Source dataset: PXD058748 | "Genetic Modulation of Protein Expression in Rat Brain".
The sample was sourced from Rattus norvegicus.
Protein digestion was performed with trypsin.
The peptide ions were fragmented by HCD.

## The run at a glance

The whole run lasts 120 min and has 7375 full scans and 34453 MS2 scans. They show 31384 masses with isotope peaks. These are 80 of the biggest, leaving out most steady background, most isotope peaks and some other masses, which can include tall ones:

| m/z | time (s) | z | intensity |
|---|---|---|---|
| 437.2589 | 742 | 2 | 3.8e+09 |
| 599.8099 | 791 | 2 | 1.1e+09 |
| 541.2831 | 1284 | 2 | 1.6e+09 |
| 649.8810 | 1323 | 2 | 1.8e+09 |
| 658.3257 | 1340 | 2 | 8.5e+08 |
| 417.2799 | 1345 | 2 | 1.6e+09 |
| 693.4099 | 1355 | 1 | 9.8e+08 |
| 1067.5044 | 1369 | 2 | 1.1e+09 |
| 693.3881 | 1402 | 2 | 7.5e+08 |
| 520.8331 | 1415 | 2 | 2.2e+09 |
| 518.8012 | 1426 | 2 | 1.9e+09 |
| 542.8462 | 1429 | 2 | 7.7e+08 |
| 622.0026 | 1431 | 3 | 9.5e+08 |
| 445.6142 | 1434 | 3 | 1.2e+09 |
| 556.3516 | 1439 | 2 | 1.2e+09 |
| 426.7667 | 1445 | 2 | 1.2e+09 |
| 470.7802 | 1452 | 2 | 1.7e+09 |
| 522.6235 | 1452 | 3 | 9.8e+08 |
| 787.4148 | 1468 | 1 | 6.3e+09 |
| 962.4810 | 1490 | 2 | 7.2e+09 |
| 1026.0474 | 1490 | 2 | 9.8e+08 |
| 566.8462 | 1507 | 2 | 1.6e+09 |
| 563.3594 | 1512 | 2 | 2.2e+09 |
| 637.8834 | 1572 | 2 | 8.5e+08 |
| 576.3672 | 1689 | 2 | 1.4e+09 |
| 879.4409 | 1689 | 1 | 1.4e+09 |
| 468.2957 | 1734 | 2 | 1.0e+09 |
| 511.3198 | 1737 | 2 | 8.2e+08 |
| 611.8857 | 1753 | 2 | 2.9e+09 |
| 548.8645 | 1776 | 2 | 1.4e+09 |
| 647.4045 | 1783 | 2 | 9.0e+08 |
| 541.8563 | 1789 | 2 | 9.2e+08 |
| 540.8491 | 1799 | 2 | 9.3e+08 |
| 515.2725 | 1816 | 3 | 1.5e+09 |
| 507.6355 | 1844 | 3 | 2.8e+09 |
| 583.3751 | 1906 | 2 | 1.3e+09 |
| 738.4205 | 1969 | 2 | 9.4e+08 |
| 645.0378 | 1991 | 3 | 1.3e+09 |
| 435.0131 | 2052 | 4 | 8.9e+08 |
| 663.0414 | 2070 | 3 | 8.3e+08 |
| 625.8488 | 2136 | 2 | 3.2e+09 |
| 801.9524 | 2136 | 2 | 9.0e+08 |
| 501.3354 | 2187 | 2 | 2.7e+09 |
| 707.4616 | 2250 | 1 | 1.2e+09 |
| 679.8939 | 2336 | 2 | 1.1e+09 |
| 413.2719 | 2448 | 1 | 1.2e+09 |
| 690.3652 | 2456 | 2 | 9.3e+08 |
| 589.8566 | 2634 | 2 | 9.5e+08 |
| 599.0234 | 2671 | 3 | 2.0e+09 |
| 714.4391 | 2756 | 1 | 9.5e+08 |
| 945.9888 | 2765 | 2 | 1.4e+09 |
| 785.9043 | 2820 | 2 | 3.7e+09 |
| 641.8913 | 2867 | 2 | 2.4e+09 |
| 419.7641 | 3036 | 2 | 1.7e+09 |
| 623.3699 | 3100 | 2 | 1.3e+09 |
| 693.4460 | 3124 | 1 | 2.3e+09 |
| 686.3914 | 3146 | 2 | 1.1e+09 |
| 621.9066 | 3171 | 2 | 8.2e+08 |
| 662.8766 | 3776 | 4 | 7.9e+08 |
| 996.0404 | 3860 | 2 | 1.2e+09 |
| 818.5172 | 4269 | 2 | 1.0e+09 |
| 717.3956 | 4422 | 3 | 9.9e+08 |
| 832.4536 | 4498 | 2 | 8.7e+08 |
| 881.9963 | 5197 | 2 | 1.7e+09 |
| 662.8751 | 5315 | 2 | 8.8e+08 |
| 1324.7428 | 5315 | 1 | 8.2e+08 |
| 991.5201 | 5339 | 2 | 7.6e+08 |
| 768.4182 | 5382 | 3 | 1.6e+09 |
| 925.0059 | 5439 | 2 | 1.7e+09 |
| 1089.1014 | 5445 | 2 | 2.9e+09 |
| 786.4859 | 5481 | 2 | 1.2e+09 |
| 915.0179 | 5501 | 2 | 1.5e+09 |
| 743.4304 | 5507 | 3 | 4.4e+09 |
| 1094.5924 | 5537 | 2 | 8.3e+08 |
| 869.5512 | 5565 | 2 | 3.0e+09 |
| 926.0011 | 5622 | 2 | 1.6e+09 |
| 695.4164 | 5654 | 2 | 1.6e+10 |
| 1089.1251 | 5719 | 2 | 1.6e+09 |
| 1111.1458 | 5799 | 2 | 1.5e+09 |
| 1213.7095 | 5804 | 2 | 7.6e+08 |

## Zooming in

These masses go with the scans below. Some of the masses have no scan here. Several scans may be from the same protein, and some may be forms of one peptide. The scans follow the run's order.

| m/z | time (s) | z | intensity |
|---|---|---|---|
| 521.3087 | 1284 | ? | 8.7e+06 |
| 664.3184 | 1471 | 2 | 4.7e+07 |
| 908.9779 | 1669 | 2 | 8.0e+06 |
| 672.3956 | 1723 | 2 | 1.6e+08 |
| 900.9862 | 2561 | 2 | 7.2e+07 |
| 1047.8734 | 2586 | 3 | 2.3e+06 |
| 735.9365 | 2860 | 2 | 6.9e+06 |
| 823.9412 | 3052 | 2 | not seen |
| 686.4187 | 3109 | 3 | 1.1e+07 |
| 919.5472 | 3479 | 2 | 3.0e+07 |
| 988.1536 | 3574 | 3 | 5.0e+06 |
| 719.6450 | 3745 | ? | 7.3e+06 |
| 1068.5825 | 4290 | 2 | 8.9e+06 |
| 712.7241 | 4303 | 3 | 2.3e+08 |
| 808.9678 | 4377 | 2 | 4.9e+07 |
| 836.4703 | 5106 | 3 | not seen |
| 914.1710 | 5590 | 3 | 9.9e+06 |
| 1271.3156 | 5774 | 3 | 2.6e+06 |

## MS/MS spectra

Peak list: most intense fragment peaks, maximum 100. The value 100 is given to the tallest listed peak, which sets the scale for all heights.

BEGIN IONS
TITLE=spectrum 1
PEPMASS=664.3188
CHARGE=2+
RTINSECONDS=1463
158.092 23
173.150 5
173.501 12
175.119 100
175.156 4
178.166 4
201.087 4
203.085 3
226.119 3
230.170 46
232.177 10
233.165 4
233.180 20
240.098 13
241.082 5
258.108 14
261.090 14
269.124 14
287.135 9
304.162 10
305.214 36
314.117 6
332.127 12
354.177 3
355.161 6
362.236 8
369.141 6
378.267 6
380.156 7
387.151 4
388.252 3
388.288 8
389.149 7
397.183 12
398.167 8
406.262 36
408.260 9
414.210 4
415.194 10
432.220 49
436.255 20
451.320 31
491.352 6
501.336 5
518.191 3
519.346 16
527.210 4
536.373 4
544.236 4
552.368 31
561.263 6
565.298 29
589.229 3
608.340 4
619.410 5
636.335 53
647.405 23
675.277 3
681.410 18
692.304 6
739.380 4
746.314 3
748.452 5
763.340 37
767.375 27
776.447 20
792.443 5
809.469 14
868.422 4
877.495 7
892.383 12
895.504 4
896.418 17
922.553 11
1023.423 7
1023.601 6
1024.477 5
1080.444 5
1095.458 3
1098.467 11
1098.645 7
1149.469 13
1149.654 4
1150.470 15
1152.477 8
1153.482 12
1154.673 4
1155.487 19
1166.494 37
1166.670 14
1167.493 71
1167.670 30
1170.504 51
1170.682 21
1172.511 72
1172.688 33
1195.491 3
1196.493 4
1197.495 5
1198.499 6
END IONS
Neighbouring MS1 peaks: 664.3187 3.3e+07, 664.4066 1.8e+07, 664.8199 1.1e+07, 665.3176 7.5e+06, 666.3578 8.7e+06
Interpreted peaks: y1 at 175.12, y2 at 304.16, y3 at 432.22, y4 at 561.26, y5 at 692.30, y6 at 763.34, y7 at 892.38, b1 at 436.26, b2 at 565.30, b3 at 636.34, b4 at 767.38, b5 at 896.42, b6 at 1024.48, y1-NH3 at 158.09, y2-NH3 at 287.14, y3-H2O at 414.21, y3-NH3 at 415.19, y4-NH3 at 544.24, y5-NH3 at 675.28, y6-NH3 at 746.31, a1 at 408.26, a3 at 608.34, a4 at 739.38, a5 at 868.42, internal EAM-H2O at 314.12, internal EAM at 332.13, internal EQE-H2O at 369.14, internal EQE at 387.15, internal MEQ at 389.15, internal MEQE at 518.19, tag ion at 305.21
Peptide call: [TMTpro]-MEAMEQER
Confidence: confident, 99%
Source protein: Rabphilin-3A (Rph3a, F1LPB9)

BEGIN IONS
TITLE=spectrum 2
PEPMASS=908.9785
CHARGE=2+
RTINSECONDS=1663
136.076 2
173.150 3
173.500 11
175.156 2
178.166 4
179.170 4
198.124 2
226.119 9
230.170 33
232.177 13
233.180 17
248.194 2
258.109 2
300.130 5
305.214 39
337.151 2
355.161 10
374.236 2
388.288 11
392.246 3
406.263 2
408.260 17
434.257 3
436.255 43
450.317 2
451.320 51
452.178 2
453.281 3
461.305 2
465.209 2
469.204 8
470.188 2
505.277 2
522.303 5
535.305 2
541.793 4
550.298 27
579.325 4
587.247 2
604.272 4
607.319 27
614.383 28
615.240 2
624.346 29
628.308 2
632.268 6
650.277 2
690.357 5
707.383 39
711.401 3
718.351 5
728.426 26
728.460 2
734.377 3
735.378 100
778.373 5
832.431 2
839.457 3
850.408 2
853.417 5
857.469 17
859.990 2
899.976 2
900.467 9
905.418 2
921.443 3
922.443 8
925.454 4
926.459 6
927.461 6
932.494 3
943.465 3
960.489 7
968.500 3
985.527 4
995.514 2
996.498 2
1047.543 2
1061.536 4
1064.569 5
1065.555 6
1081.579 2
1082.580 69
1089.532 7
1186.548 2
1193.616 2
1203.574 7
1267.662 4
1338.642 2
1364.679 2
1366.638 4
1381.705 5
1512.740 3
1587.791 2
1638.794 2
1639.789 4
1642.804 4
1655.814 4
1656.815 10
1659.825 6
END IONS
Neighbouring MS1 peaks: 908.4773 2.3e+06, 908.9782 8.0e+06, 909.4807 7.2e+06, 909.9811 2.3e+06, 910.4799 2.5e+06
Interpreted peaks: y1 at 451.32, y2 at 614.38, y3 at 728.43, y4 at 857.47, y5 at 985.53, y6 at 1082.58, y6^2+ at 541.79, y8 at 1267.66, y9 at 1381.71, b1 at 436.26, b2 at 550.30, b3 at 607.32, b4 at 735.38, b5 at 832.43, b6 at 960.49, b7 at 1089.53, b8 at 1203.57, b9 at 1366.64, y3-NH3 at 711.40, y4-H2O at 839.46, y5-NH3 at 968.50, y6-H2O at 1064.57, y6-NH3 at 1065.56, y7-NH3 at 1193.62, y9-NH3 at 1364.68, b4-NH3 at 718.35, b6-NH3 at 943.47, b8-NH3 at 1186.55, a1 at 408.26, a2 at 522.30, a3 at 579.33, a4 at 707.38, a6 at 932.49, a7 at 1061.54, a9 at 1338.64, precursor-H2O^2+ at 899.98, precursor-NH3^2+ at 900.47, internal QP-CO at 198.12, internal QP at 226.12, internal QE at 258.11, internal NGQ at 300.13, internal PQE-H2O at 337.15, internal PQE at 355.16, internal PQEN at 469.20, internal PQENY at 632.27, immonium Y at 136.08, tag ion at 305.21
Peptide call: [TMTpro]-MNGQPQENYK[TMTpro]
Confidence: confident, 99%
Source protein: LOC367586 protein (LOC367586, Q5M7V3) (or a close relative)

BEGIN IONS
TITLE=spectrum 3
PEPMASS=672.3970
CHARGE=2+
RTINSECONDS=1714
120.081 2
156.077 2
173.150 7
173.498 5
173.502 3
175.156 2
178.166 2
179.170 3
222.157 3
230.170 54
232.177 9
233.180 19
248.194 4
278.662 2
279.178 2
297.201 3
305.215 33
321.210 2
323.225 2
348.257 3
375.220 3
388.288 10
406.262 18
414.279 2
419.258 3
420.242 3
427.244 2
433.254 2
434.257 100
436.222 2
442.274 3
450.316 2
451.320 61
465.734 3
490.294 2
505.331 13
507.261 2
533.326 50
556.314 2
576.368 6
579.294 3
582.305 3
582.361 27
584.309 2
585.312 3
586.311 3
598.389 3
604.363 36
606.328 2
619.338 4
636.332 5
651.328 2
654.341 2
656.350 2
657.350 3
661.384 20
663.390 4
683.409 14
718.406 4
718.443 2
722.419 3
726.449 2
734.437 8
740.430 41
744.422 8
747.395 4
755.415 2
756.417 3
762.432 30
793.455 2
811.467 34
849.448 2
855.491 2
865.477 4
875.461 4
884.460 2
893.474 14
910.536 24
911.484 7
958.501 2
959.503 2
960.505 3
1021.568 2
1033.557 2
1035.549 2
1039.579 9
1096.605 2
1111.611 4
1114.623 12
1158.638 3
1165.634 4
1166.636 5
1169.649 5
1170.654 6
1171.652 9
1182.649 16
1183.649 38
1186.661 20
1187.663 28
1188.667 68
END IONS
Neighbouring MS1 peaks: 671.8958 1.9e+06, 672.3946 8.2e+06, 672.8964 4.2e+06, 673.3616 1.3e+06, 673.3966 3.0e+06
Interpreted peaks: y1 at 451.32, y2 at 582.36, y4 at 740.43, y5 at 811.47, y6 at 910.54, b1 at 434.26, b2 at 533.33, b3 at 604.36, b5 at 762.43, b6 at 893.47, y4-H2O at 722.42, y5-H2O at 793.46, b5-H2O at 744.42, b6-H2O at 875.46, a1 at 406.26, a2 at 505.33, a3 at 576.37, a5 at 734.44, a6 at 865.48, precursor-H2O^2+ at 663.39, tag ion at 305.22
Peptide call: [TMTpro]-EVASAMK[TMTpro]
Confidence: leaning, 65%
Source protein: 1-aminocyclopropane-1-carboxylate synthase-like (Accs, F1LXH1), if the peptide is right

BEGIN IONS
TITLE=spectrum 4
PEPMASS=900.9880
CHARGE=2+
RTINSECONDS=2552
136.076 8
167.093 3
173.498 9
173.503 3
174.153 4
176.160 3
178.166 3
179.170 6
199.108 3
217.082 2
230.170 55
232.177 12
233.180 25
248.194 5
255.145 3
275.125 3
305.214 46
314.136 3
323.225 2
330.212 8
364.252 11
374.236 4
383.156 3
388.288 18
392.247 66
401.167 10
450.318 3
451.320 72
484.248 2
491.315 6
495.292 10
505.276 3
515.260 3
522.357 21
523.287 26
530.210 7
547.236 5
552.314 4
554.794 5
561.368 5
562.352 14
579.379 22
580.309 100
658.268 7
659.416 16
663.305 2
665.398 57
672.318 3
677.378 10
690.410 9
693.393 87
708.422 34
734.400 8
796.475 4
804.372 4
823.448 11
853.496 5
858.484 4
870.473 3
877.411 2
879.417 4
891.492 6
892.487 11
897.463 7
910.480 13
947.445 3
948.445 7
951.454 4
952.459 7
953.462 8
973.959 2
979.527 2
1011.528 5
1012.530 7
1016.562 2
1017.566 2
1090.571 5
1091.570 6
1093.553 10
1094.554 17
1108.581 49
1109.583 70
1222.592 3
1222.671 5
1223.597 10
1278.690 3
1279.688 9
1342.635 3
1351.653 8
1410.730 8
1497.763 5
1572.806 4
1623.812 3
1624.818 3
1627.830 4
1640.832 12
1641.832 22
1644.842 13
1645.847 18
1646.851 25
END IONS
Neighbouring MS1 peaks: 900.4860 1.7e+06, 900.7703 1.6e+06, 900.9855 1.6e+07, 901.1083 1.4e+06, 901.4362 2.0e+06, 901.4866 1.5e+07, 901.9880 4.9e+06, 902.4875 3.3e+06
Interpreted peaks: y1 at 451.32, y2 at 579.38, y3 at 708.42, y4 at 823.45, y5 at 910.48, y6 at 1011.53, y7 at 1108.58, y7^2+ at 554.79, y9 at 1278.69, b1 at 392.25, b2 at 523.29, b3 at 580.31, b4 at 693.39, b6 at 891.49, b8 at 1093.55, b9 at 1222.59, y2-H2O at 561.37, y2-NH3 at 562.35, y3-H2O at 690.41, y7-H2O at 1090.57, b2-H2O at 505.28, a1 at 364.25, a2 at 495.29, a3 at 552.31, a4 at 665.40, internal PT at 199.11, internal PTSD at 401.17, internal PTSDE at 530.21, internal PTSDEQ at 658.27, tag ion at 305.21, y7-H2O M+1 at 1091.57
Peptide call: [TMTpro]-SMGLPTSDEQK[TMTpro]
Confidence: confident, 99%
Source protein: Nuclear migration protein nudC (Nudc, Q63525)

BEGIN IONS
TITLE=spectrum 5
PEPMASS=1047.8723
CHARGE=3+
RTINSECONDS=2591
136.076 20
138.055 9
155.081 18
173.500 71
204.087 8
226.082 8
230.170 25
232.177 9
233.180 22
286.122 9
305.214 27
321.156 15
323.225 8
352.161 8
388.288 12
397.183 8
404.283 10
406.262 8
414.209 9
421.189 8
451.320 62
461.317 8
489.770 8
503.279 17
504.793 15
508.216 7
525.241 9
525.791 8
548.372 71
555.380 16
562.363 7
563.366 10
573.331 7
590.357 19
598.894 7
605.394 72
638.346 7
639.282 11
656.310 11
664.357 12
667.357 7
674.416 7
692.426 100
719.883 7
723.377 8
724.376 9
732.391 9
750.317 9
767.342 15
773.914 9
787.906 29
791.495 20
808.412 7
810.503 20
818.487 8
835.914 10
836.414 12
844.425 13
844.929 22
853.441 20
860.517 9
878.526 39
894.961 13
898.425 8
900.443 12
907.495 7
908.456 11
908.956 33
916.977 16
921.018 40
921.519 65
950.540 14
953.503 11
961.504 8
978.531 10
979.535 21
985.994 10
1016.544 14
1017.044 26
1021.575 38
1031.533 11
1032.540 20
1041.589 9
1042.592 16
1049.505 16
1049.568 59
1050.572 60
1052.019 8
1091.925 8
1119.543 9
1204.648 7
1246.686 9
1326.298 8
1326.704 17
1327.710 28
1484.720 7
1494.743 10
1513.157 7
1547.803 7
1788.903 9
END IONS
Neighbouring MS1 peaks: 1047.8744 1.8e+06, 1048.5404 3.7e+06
Interpreted peaks: y1 at 451.32, y2 at 548.37, y3 at 605.39, y4 at 692.43, y5 at 791.50, y6 at 878.53, y7 at 1041.59, y10 at 1326.70, b1 at 461.32, b2 at 590.36, b5 at 907.50, b6 at 978.53, b6^2+ at 489.77, b7 at 1049.57, b12^2+ at 723.38, b14^2+ at 844.43, b15^2+ at 908.46, y4-H2O at 674.42, y6-H2O at 860.52, b2-NH3 at 573.33, b6-NH3 at 961.50, b7-NH3 at 1032.54, b14-NH3^2+ at 835.91, a2 at 562.36, a6 at 950.54, a7 at 1021.58, internal PGM at 286.12, internal NQPG at 397.18, internal PGAGNQ at 525.24, immonium Y at 136.08, tag ion at 305.21, b14-NH3^2+ M+1 at 836.41, b14^2+ M+1 at 844.93, b7 M+1 at 1050.57
Peptide call: [TMTpro]-REPGYAAPGAGNQNQPGMYSVSGPK[TMTpro]
Confidence: confident, 99%
Source protein: Lipoma-preferred partner homolog (Lpp, Q5XI07)

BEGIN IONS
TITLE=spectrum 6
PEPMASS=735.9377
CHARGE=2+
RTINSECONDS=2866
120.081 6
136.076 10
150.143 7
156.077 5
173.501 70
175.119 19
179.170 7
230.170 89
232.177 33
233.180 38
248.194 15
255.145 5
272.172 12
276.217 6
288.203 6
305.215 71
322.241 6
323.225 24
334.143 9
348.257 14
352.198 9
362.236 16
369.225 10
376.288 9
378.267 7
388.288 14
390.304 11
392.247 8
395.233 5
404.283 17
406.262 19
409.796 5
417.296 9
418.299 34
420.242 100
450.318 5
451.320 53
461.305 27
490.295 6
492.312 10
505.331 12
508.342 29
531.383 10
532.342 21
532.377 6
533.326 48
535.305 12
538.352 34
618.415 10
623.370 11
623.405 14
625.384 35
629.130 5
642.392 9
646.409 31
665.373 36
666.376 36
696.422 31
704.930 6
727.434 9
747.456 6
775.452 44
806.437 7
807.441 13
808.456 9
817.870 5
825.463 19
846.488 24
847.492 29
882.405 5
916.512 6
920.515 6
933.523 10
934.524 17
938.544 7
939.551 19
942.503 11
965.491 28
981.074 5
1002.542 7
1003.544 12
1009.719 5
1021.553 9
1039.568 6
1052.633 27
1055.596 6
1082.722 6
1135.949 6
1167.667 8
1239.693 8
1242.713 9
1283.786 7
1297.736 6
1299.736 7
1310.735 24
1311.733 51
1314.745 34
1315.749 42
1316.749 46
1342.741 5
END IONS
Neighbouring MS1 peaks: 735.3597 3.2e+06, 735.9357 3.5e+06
Interpreted peaks: y1 at 451.32, y2 at 538.35, y3 at 625.38, y4 at 696.42, y5 at 825.46, y6 at 938.54, b1 at 420.24, b2 at 533.33, b3 at 646.41, b4 at 775.45, b5 at 846.49, b6 at 933.52, b7-H2O at 1002.54, a1 at 392.25, a2 at 505.33, a3 at 618.42, a4 at 747.46, tag ion at 305.22
Peptide call: [TMTpro]-DLLEASSK[TMTpro]
Confidence: confident, 99%
Source protein: DnaJ heat shock protein family (Hsp40) member C15 (Dnajc15, A0A8I6ASF9)

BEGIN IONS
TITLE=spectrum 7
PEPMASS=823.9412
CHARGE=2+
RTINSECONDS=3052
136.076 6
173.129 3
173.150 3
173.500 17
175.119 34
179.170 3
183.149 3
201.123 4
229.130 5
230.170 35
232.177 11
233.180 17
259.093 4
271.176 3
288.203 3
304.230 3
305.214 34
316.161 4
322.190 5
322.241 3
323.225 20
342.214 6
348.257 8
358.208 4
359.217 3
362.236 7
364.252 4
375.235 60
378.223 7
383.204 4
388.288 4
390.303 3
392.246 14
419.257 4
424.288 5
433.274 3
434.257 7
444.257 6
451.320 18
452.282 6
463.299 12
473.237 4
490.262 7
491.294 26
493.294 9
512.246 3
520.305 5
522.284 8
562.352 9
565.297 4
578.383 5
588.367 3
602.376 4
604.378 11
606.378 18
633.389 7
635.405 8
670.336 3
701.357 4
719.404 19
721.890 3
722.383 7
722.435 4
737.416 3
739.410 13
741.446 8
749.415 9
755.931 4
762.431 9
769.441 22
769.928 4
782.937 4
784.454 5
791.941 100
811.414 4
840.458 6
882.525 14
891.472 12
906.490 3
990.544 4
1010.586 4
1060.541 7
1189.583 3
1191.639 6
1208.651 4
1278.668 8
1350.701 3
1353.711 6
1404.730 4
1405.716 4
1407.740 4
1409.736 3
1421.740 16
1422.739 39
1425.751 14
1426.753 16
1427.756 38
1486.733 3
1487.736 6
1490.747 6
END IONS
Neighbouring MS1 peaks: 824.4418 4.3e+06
Interpreted peaks: y1 at 175.12, y2 at 288.20, y3 at 375.24, y4 at 490.26, b1 at 392.25, b2 at 493.29, b3 at 606.38, b4 at 769.44, b5 at 882.53, b6 at 1010.59, y2-NH3 at 271.18, y3-NH3 at 358.21, y4-NH3 at 473.24, y6-CH4SO at 701.36, y8-H2O^2+ at 512.25, y10-CH4SO at 1191.64, b3-H2O at 588.37, b8-CH4SO at 1208.65, a1 at 364.25, a3 at 578.38, a4 at 741.45, precursor-CH4SO^2+ at 791.94, immonium Y at 136.08, tag ion at 305.21
Peptide call: [TMTpro]-STLYLQM[Oxidation]DSLR
Confidence: confident, 99%
Source protein: LOC367586 protein (LOC367586, Q5M7V3)

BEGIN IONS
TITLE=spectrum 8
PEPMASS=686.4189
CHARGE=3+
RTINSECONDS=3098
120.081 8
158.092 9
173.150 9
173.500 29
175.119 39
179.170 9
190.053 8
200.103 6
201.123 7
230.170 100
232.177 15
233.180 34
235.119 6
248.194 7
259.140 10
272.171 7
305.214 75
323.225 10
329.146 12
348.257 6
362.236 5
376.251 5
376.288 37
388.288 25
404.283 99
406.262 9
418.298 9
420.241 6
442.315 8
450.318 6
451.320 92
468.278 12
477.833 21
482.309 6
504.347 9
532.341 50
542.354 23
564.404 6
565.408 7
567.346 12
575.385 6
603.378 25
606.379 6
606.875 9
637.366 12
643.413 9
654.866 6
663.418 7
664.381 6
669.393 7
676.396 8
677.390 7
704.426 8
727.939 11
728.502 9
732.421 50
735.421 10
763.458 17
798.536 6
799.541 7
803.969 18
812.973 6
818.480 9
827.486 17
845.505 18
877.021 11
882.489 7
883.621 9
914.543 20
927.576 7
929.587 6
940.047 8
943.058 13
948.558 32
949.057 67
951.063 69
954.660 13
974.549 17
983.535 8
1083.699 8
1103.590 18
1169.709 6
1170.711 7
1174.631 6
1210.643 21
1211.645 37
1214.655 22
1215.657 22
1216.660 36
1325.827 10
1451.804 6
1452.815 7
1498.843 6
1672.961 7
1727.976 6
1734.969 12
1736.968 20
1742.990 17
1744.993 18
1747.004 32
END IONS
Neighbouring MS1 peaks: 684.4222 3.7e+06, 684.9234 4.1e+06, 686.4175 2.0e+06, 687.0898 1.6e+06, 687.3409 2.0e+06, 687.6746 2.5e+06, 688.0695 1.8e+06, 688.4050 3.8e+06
Interpreted peaks: y1 at 451.32, y2 at 883.62, y2^2+ at 442.32, y3 at 954.66, y3^2+ at 477.83, y4 at 1083.70, y4^2+ at 542.35, y5^2+ at 606.88, y6 at 1325.83, y6^2+ at 663.42, y7^2+ at 727.94, y8^2+ at 763.46, y9^2+ at 827.49, b1 at 404.28, b2 at 532.34, b3 at 603.38, b4 at 732.42, b5 at 845.51, b6 at 974.55, b7 at 1103.59, b8 at 1174.63, b9^2+ at 803.97, y9-H2O^2+ at 818.48, a1 at 376.29, a2 at 504.35, a3 at 575.39, a4 at 704.43, internal QAE at 329.15, tag ion at 305.21
Peptide call: [TMTpro]-VQAELEEAK[TMTpro]K[TMTpro]
Confidence: confident, 99%
Source protein: Lamin B2 (Lmnb2, D3ZLC1)

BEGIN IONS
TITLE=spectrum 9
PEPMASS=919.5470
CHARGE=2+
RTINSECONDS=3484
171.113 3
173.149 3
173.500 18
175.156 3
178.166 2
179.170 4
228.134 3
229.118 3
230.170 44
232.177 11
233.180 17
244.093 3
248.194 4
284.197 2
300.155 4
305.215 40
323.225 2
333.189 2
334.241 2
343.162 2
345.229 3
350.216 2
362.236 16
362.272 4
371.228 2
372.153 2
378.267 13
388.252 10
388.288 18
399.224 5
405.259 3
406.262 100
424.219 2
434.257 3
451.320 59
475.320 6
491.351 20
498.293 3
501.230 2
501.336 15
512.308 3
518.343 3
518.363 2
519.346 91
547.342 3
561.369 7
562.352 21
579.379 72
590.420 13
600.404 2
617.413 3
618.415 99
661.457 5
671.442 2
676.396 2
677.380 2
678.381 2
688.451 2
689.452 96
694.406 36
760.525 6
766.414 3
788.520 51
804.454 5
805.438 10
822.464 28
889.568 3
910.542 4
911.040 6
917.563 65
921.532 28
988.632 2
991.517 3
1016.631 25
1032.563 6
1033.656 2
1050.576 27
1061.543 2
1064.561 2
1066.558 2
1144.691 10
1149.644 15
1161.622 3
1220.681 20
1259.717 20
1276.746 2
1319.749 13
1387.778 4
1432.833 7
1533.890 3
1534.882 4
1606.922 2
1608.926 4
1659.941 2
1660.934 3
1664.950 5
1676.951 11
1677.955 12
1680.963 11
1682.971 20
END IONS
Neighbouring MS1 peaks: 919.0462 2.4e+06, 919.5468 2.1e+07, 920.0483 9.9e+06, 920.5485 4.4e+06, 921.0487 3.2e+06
Interpreted peaks: y1 at 451.32, y2 at 579.38, y3 at 694.41, y4 at 822.46, y5 at 921.53, y6 at 1050.58, y7 at 1149.64, y8 at 1220.68, y9 at 1319.75, y10 at 1432.83, b1 at 406.26, b2 at 519.35, b3 at 618.42, b4 at 689.45, b5 at 788.52, b6 at 917.56, b7 at 1016.63, b8 at 1144.69, b9 at 1259.72, b10 at 1387.78, y2-H2O at 561.37, y2-NH3 at 562.35, y3-H2O at 676.40, y3-NH3 at 677.38, y4-H2O at 804.45, y4-NH3 at 805.44, y6-H2O at 1032.56, b2-H2O at 501.34, b3-H2O at 600.40, b4-H2O at 671.44, a1 at 378.27, a2 at 491.35, a3 at 590.42, a4 at 661.46, a5 at 760.53, a6 at 889.57, a7 at 988.63, precursor-H2O^2+ at 910.54, precursor-NH3^2+ at 911.04, internal VA at 171.11, internal VQ at 228.13, internal VE at 229.12, internal QD at 244.09, internal IVA at 284.20, internal AVE at 300.16, internal VQD at 343.16, internal QDQ at 372.15, internal VAVE at 399.22, tag ion at 305.22
Peptide call: [TMTpro]-TIVAVEVQDQK[TMTpro]
Confidence: confident, 99%
Source protein: Kinesin-like protein KIF1A (Kif1a, F1M4A4)

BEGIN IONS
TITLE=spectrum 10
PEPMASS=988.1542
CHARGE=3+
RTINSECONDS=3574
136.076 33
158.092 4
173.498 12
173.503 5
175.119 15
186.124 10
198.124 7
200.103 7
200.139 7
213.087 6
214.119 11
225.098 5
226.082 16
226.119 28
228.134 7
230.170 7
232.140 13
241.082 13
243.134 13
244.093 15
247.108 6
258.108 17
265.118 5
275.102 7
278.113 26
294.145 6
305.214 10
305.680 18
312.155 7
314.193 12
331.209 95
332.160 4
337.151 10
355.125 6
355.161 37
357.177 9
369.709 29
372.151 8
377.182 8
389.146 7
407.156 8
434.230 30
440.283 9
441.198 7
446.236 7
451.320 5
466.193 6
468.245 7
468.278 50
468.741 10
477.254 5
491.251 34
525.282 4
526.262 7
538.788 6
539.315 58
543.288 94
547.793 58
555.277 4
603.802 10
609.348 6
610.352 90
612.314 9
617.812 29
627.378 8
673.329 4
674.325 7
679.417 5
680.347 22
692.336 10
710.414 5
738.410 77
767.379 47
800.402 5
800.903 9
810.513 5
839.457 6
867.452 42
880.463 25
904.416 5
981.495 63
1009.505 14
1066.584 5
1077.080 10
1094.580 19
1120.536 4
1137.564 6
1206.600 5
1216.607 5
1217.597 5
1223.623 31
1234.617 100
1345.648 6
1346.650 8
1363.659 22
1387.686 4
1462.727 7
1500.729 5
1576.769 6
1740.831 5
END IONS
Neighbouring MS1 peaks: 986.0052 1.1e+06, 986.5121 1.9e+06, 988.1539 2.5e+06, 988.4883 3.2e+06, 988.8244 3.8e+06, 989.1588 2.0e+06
Interpreted peaks: y1 at 175.12, y2 at 232.14, y3 at 331.21, y4 at 446.24, y5 at 543.29, y6 at 680.35, y7 at 767.38, y8 at 880.46, y9 at 1009.51, y10 at 1137.56, y11 at 1234.62, y11^2+ at 617.81, y12 at 1363.66, y13 at 1462.73, y14 at 1576.77, b1 at 468.28, b2 at 539.32, b3 at 610.35, b4 at 738.41, b5 at 867.45, b6 at 981.50, b7 at 1094.58, b8 at 1223.62, b10 at 1500.73, y1-NH3 at 158.09, y5-H2O at 525.28, y5-NH3 at 526.26, y6-NH3^2+ at 332.16, y10-NH3 at 1120.54, y11-H2O at 1216.61, y11-NH3 at 1217.60, y12-H2O at 1345.65, y12-H2O^2+ at 673.33, b8-NH3 at 1206.60, a1 at 440.28, a4 at 710.41, a5 at 839.46, a7 at 1066.58, internal NV-CO at 186.12, internal PQ-CO at 198.12, internal AQ at 200.10, internal NL-CO at 200.14, internal PD at 213.09, internal NV at 214.12, internal SH at 225.10, internal EN-H2O at 226.08, internal PQ at 226.12, internal NL at 228.13, internal LE at 243.13, internal EN at 244.09, internal QE at 258.11, internal YN at 278.11, internal PDV at 312.16, internal EPQ-H2O at 337.15, internal EPQ at 355.16, internal ENL at 357.18, internal QEN at 372.15, internal YNV at 377.18, internal EYN-H2O at 389.15, internal EYN at 407.16, internal PQEI at 468.25, internal PQEIS at 555.28, internal PQEISH at 692.34, immonium Y at 136.08, tag ion at 305.21, y12-H2O M+1 at 1346.65
Peptide call: [TMTpro]-YAAQENLEYNVEPQEISHPDVGR
Confidence: confident, 99%
Source protein: F-box only protein 21 (Predicted) (Fbxo21, A6J1M6)

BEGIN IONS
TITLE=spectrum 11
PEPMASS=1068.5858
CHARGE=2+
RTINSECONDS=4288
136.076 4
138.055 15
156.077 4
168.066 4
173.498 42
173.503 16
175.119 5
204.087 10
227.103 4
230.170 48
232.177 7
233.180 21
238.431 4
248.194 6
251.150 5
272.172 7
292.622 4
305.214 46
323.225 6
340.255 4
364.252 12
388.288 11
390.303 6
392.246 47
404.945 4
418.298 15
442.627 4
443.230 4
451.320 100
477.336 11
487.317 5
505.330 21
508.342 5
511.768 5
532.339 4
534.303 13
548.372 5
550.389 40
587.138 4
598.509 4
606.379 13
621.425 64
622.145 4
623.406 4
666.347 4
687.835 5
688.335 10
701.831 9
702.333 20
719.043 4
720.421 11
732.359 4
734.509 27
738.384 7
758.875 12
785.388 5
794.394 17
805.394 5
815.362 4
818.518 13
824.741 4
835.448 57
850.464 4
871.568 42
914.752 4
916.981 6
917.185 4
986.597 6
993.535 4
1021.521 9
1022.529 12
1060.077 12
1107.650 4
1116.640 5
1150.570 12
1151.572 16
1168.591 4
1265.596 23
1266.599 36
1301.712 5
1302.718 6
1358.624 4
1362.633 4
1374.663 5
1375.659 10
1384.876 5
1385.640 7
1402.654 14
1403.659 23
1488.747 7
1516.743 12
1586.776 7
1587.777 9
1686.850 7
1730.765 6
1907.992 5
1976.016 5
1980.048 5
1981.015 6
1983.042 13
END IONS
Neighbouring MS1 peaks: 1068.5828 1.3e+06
Interpreted peaks: y1 at 451.32, y2 at 550.39, y3 at 621.43, y4 at 734.51, y5 at 871.57, y6 at 986.60, y8 at 1301.71, b1 at 392.25, b2 at 505.33, b3 at 606.38, b4 at 720.42, b5 at 835.45, b6 at 1021.52, b7 at 1150.57, b8 at 1265.60, b9 at 1402.65, b9^2+ at 701.83, b11 at 1586.78, b2-H2O at 487.32, b9-NH3 at 1385.64, a1 at 364.25, a2 at 477.34, a6 at 993.54, a9 at 1374.66, precursor-NH3^2+ at 1060.08, internal HL at 251.15, tag ion at 305.21, b7 M+1 at 1151.57, y8 M+1 at 1302.72, b9 M+1 at 1403.66, b11 M+1 at 1587.78
Peptide call: [TMTpro]-SLTNDWEDHLAVK[TMTpro]
Confidence: confident, 99%
Source protein: Heat shock protein HSP 90-beta (Hsp90ab1, P34058)

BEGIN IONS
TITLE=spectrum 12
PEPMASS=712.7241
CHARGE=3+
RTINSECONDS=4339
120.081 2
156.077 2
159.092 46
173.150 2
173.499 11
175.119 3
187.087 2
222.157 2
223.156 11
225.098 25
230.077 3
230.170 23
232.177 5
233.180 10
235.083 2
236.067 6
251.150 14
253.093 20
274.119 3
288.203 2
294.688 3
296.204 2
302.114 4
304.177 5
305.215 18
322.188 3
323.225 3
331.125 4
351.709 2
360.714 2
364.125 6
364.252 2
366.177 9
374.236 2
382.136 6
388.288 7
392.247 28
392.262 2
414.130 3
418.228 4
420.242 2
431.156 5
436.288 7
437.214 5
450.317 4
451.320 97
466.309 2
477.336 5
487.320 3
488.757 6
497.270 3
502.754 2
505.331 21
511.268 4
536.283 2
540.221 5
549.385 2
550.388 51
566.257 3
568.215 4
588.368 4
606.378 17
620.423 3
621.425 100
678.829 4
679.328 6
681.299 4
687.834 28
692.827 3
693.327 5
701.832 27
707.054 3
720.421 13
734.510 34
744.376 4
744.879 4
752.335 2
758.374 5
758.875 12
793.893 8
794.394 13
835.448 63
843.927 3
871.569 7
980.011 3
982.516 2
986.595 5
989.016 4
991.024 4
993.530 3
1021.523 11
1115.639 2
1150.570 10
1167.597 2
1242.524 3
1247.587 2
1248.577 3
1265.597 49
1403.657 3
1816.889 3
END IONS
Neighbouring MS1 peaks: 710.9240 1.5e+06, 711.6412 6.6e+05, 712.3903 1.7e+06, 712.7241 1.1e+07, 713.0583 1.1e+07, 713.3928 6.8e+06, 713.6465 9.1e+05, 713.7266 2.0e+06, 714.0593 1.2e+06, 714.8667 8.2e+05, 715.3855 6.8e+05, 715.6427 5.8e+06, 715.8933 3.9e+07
The same neutral mass as scan 11, in a different charge state. The peaks in common include scan 11's b8, b9^2+, y1, y2, y3, y4, y5 and y6.
Interpreted peaks: y1 at 451.32, y2 at 550.39, y3 at 621.43, y4 at 734.51, y5 at 871.57, y5^2+ at 436.29, y6 at 986.60, y7 at 1115.64, b1 at 392.25, b2 at 505.33, b3 at 606.38, b4 at 720.42, b5 at 835.45, b6 at 1021.52, b7 at 1150.57, b8 at 1265.60, b9^2+ at 701.83, b10^2+ at 758.37, b11^2+ at 793.89, b2-H2O at 487.32, b3-H2O at 588.37, b8-H2O at 1247.59, b8-NH3 at 1248.58, b9-H2O^2+ at 692.83, a1 at 364.25, a2 at 477.34, a6 at 993.53, precursor-NH3^3+ at 707.05, internal HL-CO at 223.16, internal DH-CO at 225.10, internal ND at 230.08, internal HL at 251.15, internal DH at 253.09, internal DW-CO at 274.12, internal DW at 302.11, internal HLA at 322.19, internal TND at 331.13, internal EDH-H2O at 364.13, internal DHL at 366.18, internal EDH at 382.14, internal DWE at 431.16, internal DHLA at 437.21, internal WEDH at 568.22, immonium W at 159.09, tag ion at 305.22, b11^2+ M+1 at 794.39
Peptide call: [TMTpro]-SLTNDWEDHLAVK[TMTpro]
Confidence: confident, 99%
Source protein: Heat shock protein HSP 90-beta (Hsp90ab1, P34058)

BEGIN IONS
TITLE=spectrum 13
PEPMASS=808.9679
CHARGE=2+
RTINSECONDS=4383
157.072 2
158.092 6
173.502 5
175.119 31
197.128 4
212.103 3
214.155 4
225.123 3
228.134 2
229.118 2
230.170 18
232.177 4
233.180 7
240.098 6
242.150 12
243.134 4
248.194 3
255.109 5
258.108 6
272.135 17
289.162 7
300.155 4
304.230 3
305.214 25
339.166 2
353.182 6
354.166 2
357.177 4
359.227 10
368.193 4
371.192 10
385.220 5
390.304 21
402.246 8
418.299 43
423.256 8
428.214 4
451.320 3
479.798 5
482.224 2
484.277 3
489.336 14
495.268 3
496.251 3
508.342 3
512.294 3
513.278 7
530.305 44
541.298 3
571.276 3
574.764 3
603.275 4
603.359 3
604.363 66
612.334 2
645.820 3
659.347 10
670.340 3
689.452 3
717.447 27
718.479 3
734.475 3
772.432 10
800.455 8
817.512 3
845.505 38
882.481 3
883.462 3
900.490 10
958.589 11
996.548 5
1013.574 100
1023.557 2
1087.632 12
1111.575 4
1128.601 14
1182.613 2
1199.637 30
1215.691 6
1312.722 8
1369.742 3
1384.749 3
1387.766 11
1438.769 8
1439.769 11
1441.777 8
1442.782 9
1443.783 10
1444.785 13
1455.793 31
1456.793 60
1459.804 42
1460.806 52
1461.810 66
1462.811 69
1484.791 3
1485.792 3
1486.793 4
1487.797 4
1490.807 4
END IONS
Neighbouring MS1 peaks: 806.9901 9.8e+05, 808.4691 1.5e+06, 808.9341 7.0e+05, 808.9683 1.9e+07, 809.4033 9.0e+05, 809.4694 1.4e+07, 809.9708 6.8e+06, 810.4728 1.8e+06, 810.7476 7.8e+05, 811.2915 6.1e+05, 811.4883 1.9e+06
Interpreted peaks: y1 at 175.12, y2 at 289.16, y3 at 402.25, y4 at 530.31, y5 at 659.35, y6 at 772.43, y7 at 900.49, y8 at 1013.57, y9 at 1128.60, y10 at 1199.64, b1 at 418.30, b2 at 489.34, b3 at 604.36, b4 at 717.45, b5 at 845.51, b6 at 958.59, b7 at 1087.63, b8 at 1215.69, y1-NH3 at 158.09, y2-NH3 at 272.14, y3-NH3 at 385.22, y4-H2O at 512.29, y4-NH3 at 513.28, y7-H2O at 882.48, y7-NH3 at 883.46, y8-NH3 at 996.55, y9-NH3 at 1111.58, y10-NH3 at 1182.61, a1 at 390.30, a4 at 689.45, a5 at 817.51, precursor-NH3^2+ at 800.46, internal IQ-CO at 214.16, internal IE-H2O at 225.12, internal LN at 228.13, internal DI at 229.12, internal EQ-H2O at 240.10, internal IQ at 242.15, internal IE at 243.13, internal EQ at 258.11, internal ADI at 300.16, internal QIE-H2O at 353.18, internal DIQ at 357.18, internal QIE at 371.19, internal ADIQ at 428.21, internal IQIE at 484.28, tag ion at 305.21
Peptide call: [TMTpro]-LADIQIEQLNR
Confidence: confident, 99%
Source protein: Prefoldin subunit 1 (Pfdn1, A0A8I6A4I0)

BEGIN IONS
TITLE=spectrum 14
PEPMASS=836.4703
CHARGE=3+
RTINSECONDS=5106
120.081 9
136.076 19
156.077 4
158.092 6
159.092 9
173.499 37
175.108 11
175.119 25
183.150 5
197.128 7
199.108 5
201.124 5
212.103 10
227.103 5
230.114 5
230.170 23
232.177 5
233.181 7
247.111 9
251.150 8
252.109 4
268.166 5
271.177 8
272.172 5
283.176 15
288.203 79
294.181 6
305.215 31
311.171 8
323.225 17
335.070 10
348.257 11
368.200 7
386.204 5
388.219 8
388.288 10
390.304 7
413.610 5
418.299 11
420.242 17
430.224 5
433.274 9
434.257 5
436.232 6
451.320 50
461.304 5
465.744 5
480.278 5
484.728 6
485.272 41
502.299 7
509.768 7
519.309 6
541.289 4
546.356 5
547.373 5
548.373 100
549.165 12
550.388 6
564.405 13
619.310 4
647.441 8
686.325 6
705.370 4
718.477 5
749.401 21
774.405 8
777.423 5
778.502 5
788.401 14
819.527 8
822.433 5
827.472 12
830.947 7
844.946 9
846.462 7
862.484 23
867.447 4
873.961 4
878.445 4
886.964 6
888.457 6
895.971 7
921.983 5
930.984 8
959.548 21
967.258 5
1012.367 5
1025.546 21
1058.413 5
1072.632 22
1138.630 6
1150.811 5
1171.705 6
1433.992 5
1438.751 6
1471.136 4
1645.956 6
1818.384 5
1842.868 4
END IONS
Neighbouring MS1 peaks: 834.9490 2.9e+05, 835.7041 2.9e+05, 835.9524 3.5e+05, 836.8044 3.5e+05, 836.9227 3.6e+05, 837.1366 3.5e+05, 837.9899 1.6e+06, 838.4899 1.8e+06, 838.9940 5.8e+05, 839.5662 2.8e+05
Interpreted peaks: y1 at 451.32, y2 at 548.37, y3 at 647.44, y4 at 718.48, y5 at 819.53, b1 at 420.24, b2 at 519.31, b4 at 749.40, b5 at 862.48, b6 at 1025.55, b7 at 1138.63, b10 at 1438.75, b11^2+ at 788.40, b12^2+ at 844.95, b14^2+ at 930.98, b14-H2O^2+ at 921.98, internal AVP at 268.17, immonium Y at 136.08, tag ion at 305.22
Peptide call: [TMTpro]-DVTELYLEGNHLTAVPK[TMTpro]
Confidence: confident, 99%
Source protein: Slit homolog 3 protein (Slit3, O88280)

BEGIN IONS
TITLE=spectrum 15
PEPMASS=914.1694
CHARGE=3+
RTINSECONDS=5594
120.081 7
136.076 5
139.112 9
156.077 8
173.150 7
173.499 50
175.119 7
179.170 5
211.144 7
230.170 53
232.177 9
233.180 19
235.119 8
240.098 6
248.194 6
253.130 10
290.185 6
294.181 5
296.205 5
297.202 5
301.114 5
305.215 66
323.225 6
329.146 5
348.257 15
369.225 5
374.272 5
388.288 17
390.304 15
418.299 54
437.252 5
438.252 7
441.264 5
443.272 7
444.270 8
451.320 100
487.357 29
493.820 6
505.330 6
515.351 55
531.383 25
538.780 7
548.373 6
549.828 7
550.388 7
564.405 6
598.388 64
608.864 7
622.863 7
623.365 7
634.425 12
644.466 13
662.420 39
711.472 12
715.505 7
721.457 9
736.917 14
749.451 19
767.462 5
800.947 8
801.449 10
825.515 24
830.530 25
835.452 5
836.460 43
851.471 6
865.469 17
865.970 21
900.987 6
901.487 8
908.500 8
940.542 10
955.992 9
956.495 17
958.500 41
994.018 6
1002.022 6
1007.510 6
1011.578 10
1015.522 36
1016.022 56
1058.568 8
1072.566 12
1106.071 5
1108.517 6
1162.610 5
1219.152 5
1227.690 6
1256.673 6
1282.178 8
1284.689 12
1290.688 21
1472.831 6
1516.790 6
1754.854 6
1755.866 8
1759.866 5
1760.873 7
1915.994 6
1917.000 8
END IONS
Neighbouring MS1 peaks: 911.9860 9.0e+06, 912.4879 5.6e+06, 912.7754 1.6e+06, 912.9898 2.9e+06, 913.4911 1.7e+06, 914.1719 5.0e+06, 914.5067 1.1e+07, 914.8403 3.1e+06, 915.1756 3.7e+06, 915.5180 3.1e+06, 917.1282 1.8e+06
Interpreted peaks: y1 at 451.32, y2 at 598.39, y3 at 711.47, y4 at 825.52, y5 at 940.54, y6 at 1011.58, y13^2+ at 955.99, b1 at 418.30, b2 at 531.38, b3 at 644.47, b4 at 715.51, b5 at 830.53, b6^2+ at 493.82, b8^2+ at 622.86, b10 at 1472.83, b10^2+ at 736.92, b11^2+ at 800.95, b12^2+ at 865.47, b13^2+ at 900.99, b14 at 1915.99, b14^2+ at 958.50, b15^2+ at 1015.52, b7-NH3^2+ at 549.83, b8-NH3 at 1227.69, a1 at 390.30, precursor-NH3^3+ at 908.50, internal ADN at 301.11, internal QEA at 329.15, immonium F at 120.08, tag ion at 305.22, b8^2+ M+1 at 623.37, b11^2+ M+1 at 801.45, b12^2+ M+1 at 865.97, b13^2+ M+1 at 901.49, y13^2+ M+1 at 956.50, b15^2+ M+1 at 1016.02, b14 M+1 at 1917.00
Peptide call: [TMTpro]-LILADREEVEQEADNIFK[TMTpro]
Confidence: confident, 99%
Source protein: diphthine methyl ester synthase (Dph5, F7F6W5)

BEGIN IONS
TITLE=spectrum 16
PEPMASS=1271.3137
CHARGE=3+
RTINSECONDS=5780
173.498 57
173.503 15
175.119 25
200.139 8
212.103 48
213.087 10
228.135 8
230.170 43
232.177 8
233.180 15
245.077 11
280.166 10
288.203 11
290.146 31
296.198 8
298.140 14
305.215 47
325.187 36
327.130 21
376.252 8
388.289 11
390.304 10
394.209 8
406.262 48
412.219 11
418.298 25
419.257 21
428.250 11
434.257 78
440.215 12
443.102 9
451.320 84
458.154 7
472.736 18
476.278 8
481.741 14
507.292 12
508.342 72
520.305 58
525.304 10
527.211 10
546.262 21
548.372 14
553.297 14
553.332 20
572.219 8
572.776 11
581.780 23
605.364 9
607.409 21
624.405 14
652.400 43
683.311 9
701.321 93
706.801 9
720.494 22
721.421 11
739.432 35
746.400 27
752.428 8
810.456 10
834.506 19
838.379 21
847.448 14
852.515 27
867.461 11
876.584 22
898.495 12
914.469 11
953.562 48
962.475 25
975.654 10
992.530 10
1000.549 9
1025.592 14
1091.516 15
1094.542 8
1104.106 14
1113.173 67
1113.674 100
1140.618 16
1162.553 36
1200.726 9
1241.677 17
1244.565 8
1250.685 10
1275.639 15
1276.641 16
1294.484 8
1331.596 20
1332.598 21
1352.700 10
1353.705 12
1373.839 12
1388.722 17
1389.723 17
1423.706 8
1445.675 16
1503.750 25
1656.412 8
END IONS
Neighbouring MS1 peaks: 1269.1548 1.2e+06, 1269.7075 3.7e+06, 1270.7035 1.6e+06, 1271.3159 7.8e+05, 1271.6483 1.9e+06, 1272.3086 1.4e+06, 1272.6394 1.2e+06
Interpreted peaks: y1 at 175.12, y2 at 290.15, y6 at 701.32, y7 at 838.38, y11 at 1244.57, y12 at 1331.60, b1 at 419.26, b2 at 520.31, b4 at 746.40, b5 at 847.45, b6 at 962.48, b7 at 1091.52, b8 at 1162.55, b9 at 1275.64, b10 at 1388.72, b11 at 1503.75, y6-H2O at 683.31, y25-NH3^2+ at 1352.70, internal PNI at 325.19, internal DPN at 327.13, internal NILS at 428.25, internal IDPN at 440.22, internal PNILS at 525.30, internal PAQDD at 527.21, internal PETDE at 572.22, tag ion at 305.22, b9 M+1 at 1276.64, y12 M+1 at 1332.60, b10 M+1 at 1389.72
Peptide call: [TMTpro]-NTPETDEALIDPNILSLNILSSGYVHPAQDDR
Confidence: confident, 99%
Source protein: Kinesin-like protein KIF1A (Kif1a, F1M4A4)

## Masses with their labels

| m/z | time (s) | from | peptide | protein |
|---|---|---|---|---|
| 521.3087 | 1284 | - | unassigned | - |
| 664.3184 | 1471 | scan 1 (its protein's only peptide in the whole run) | [TMTpro]-MEAMEQER | Rph3a (rests on one peptide) |
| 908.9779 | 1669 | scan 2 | [TMTpro]-MNGQPQENYK[TMTpro] | LOC367586 protein (Q5M7V3) (or a close relative) |
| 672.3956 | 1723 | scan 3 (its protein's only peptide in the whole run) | [TMTpro]-EVASAMK[TMTpro] (uncertain) | Accs, if the peptide is right (rests on one peptide) |
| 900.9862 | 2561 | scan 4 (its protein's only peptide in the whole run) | [TMTpro]-SMGLPTSDEQK[TMTpro] | Nudc (rests on one peptide) |
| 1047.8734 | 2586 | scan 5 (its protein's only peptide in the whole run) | [TMTpro]-REPGYAAPGAGNQNQPGMYSVSGPK[TMTpro] | Lpp (rests on one peptide) |
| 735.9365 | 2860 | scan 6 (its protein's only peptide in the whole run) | [TMTpro]-DLLEASSK[TMTpro] | Dnajc15 (rests on one peptide) |
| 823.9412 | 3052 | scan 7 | [TMTpro]-STLYLQM[Oxidation]DSLR | LOC367586 protein (Q5M7V3) |
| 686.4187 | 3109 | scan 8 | [TMTpro]-VQAELEEAK[TMTpro]K[TMTpro] | Lmnb2 |
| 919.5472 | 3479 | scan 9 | [TMTpro]-TIVAVEVQDQK[TMTpro] | Kif1a |
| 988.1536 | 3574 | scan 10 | [TMTpro]-YAAQENLEYNVEPQEISHPDVGR | Fbxo21 |
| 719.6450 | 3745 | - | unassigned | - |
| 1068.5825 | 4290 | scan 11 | [TMTpro]-SLTNDWEDHLAVK[TMTpro] | Hsp90ab1 |
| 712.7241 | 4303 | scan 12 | [TMTpro]-SLTNDWEDHLAVK[TMTpro] | Hsp90ab1 |
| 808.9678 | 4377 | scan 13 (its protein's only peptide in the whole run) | [TMTpro]-LADIQIEQLNR | Pfdn1 (rests on one peptide) |
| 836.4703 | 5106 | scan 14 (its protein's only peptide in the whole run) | [TMTpro]-DVTELYLEGNHLTAVPK[TMTpro] | Slit3 (rests on one peptide) |
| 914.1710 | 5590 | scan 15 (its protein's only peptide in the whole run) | [TMTpro]-LILADREEVEQEADNIFK[TMTpro] | Dph5 (rests on one peptide) |
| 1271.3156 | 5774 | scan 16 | [TMTpro]-NTPETDEALIDPNILSLNILSSGYVHPAQDDR | Kif1a |

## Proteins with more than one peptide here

- Scans 2 and 7: 2 peptides of LOC367586 protein (LOC367586, Q5M7V3). These scans cover residues 96-106 and 397-406 of its 461 residues. 1 of the peptides could also come from a close relative.
- Scans 9 and 16: 2 peptides of Kinesin-like protein KIF1A (Kif1a, F1M4A4). These scans cover residues 792-802 and 1212-1243 of its 1707 residues.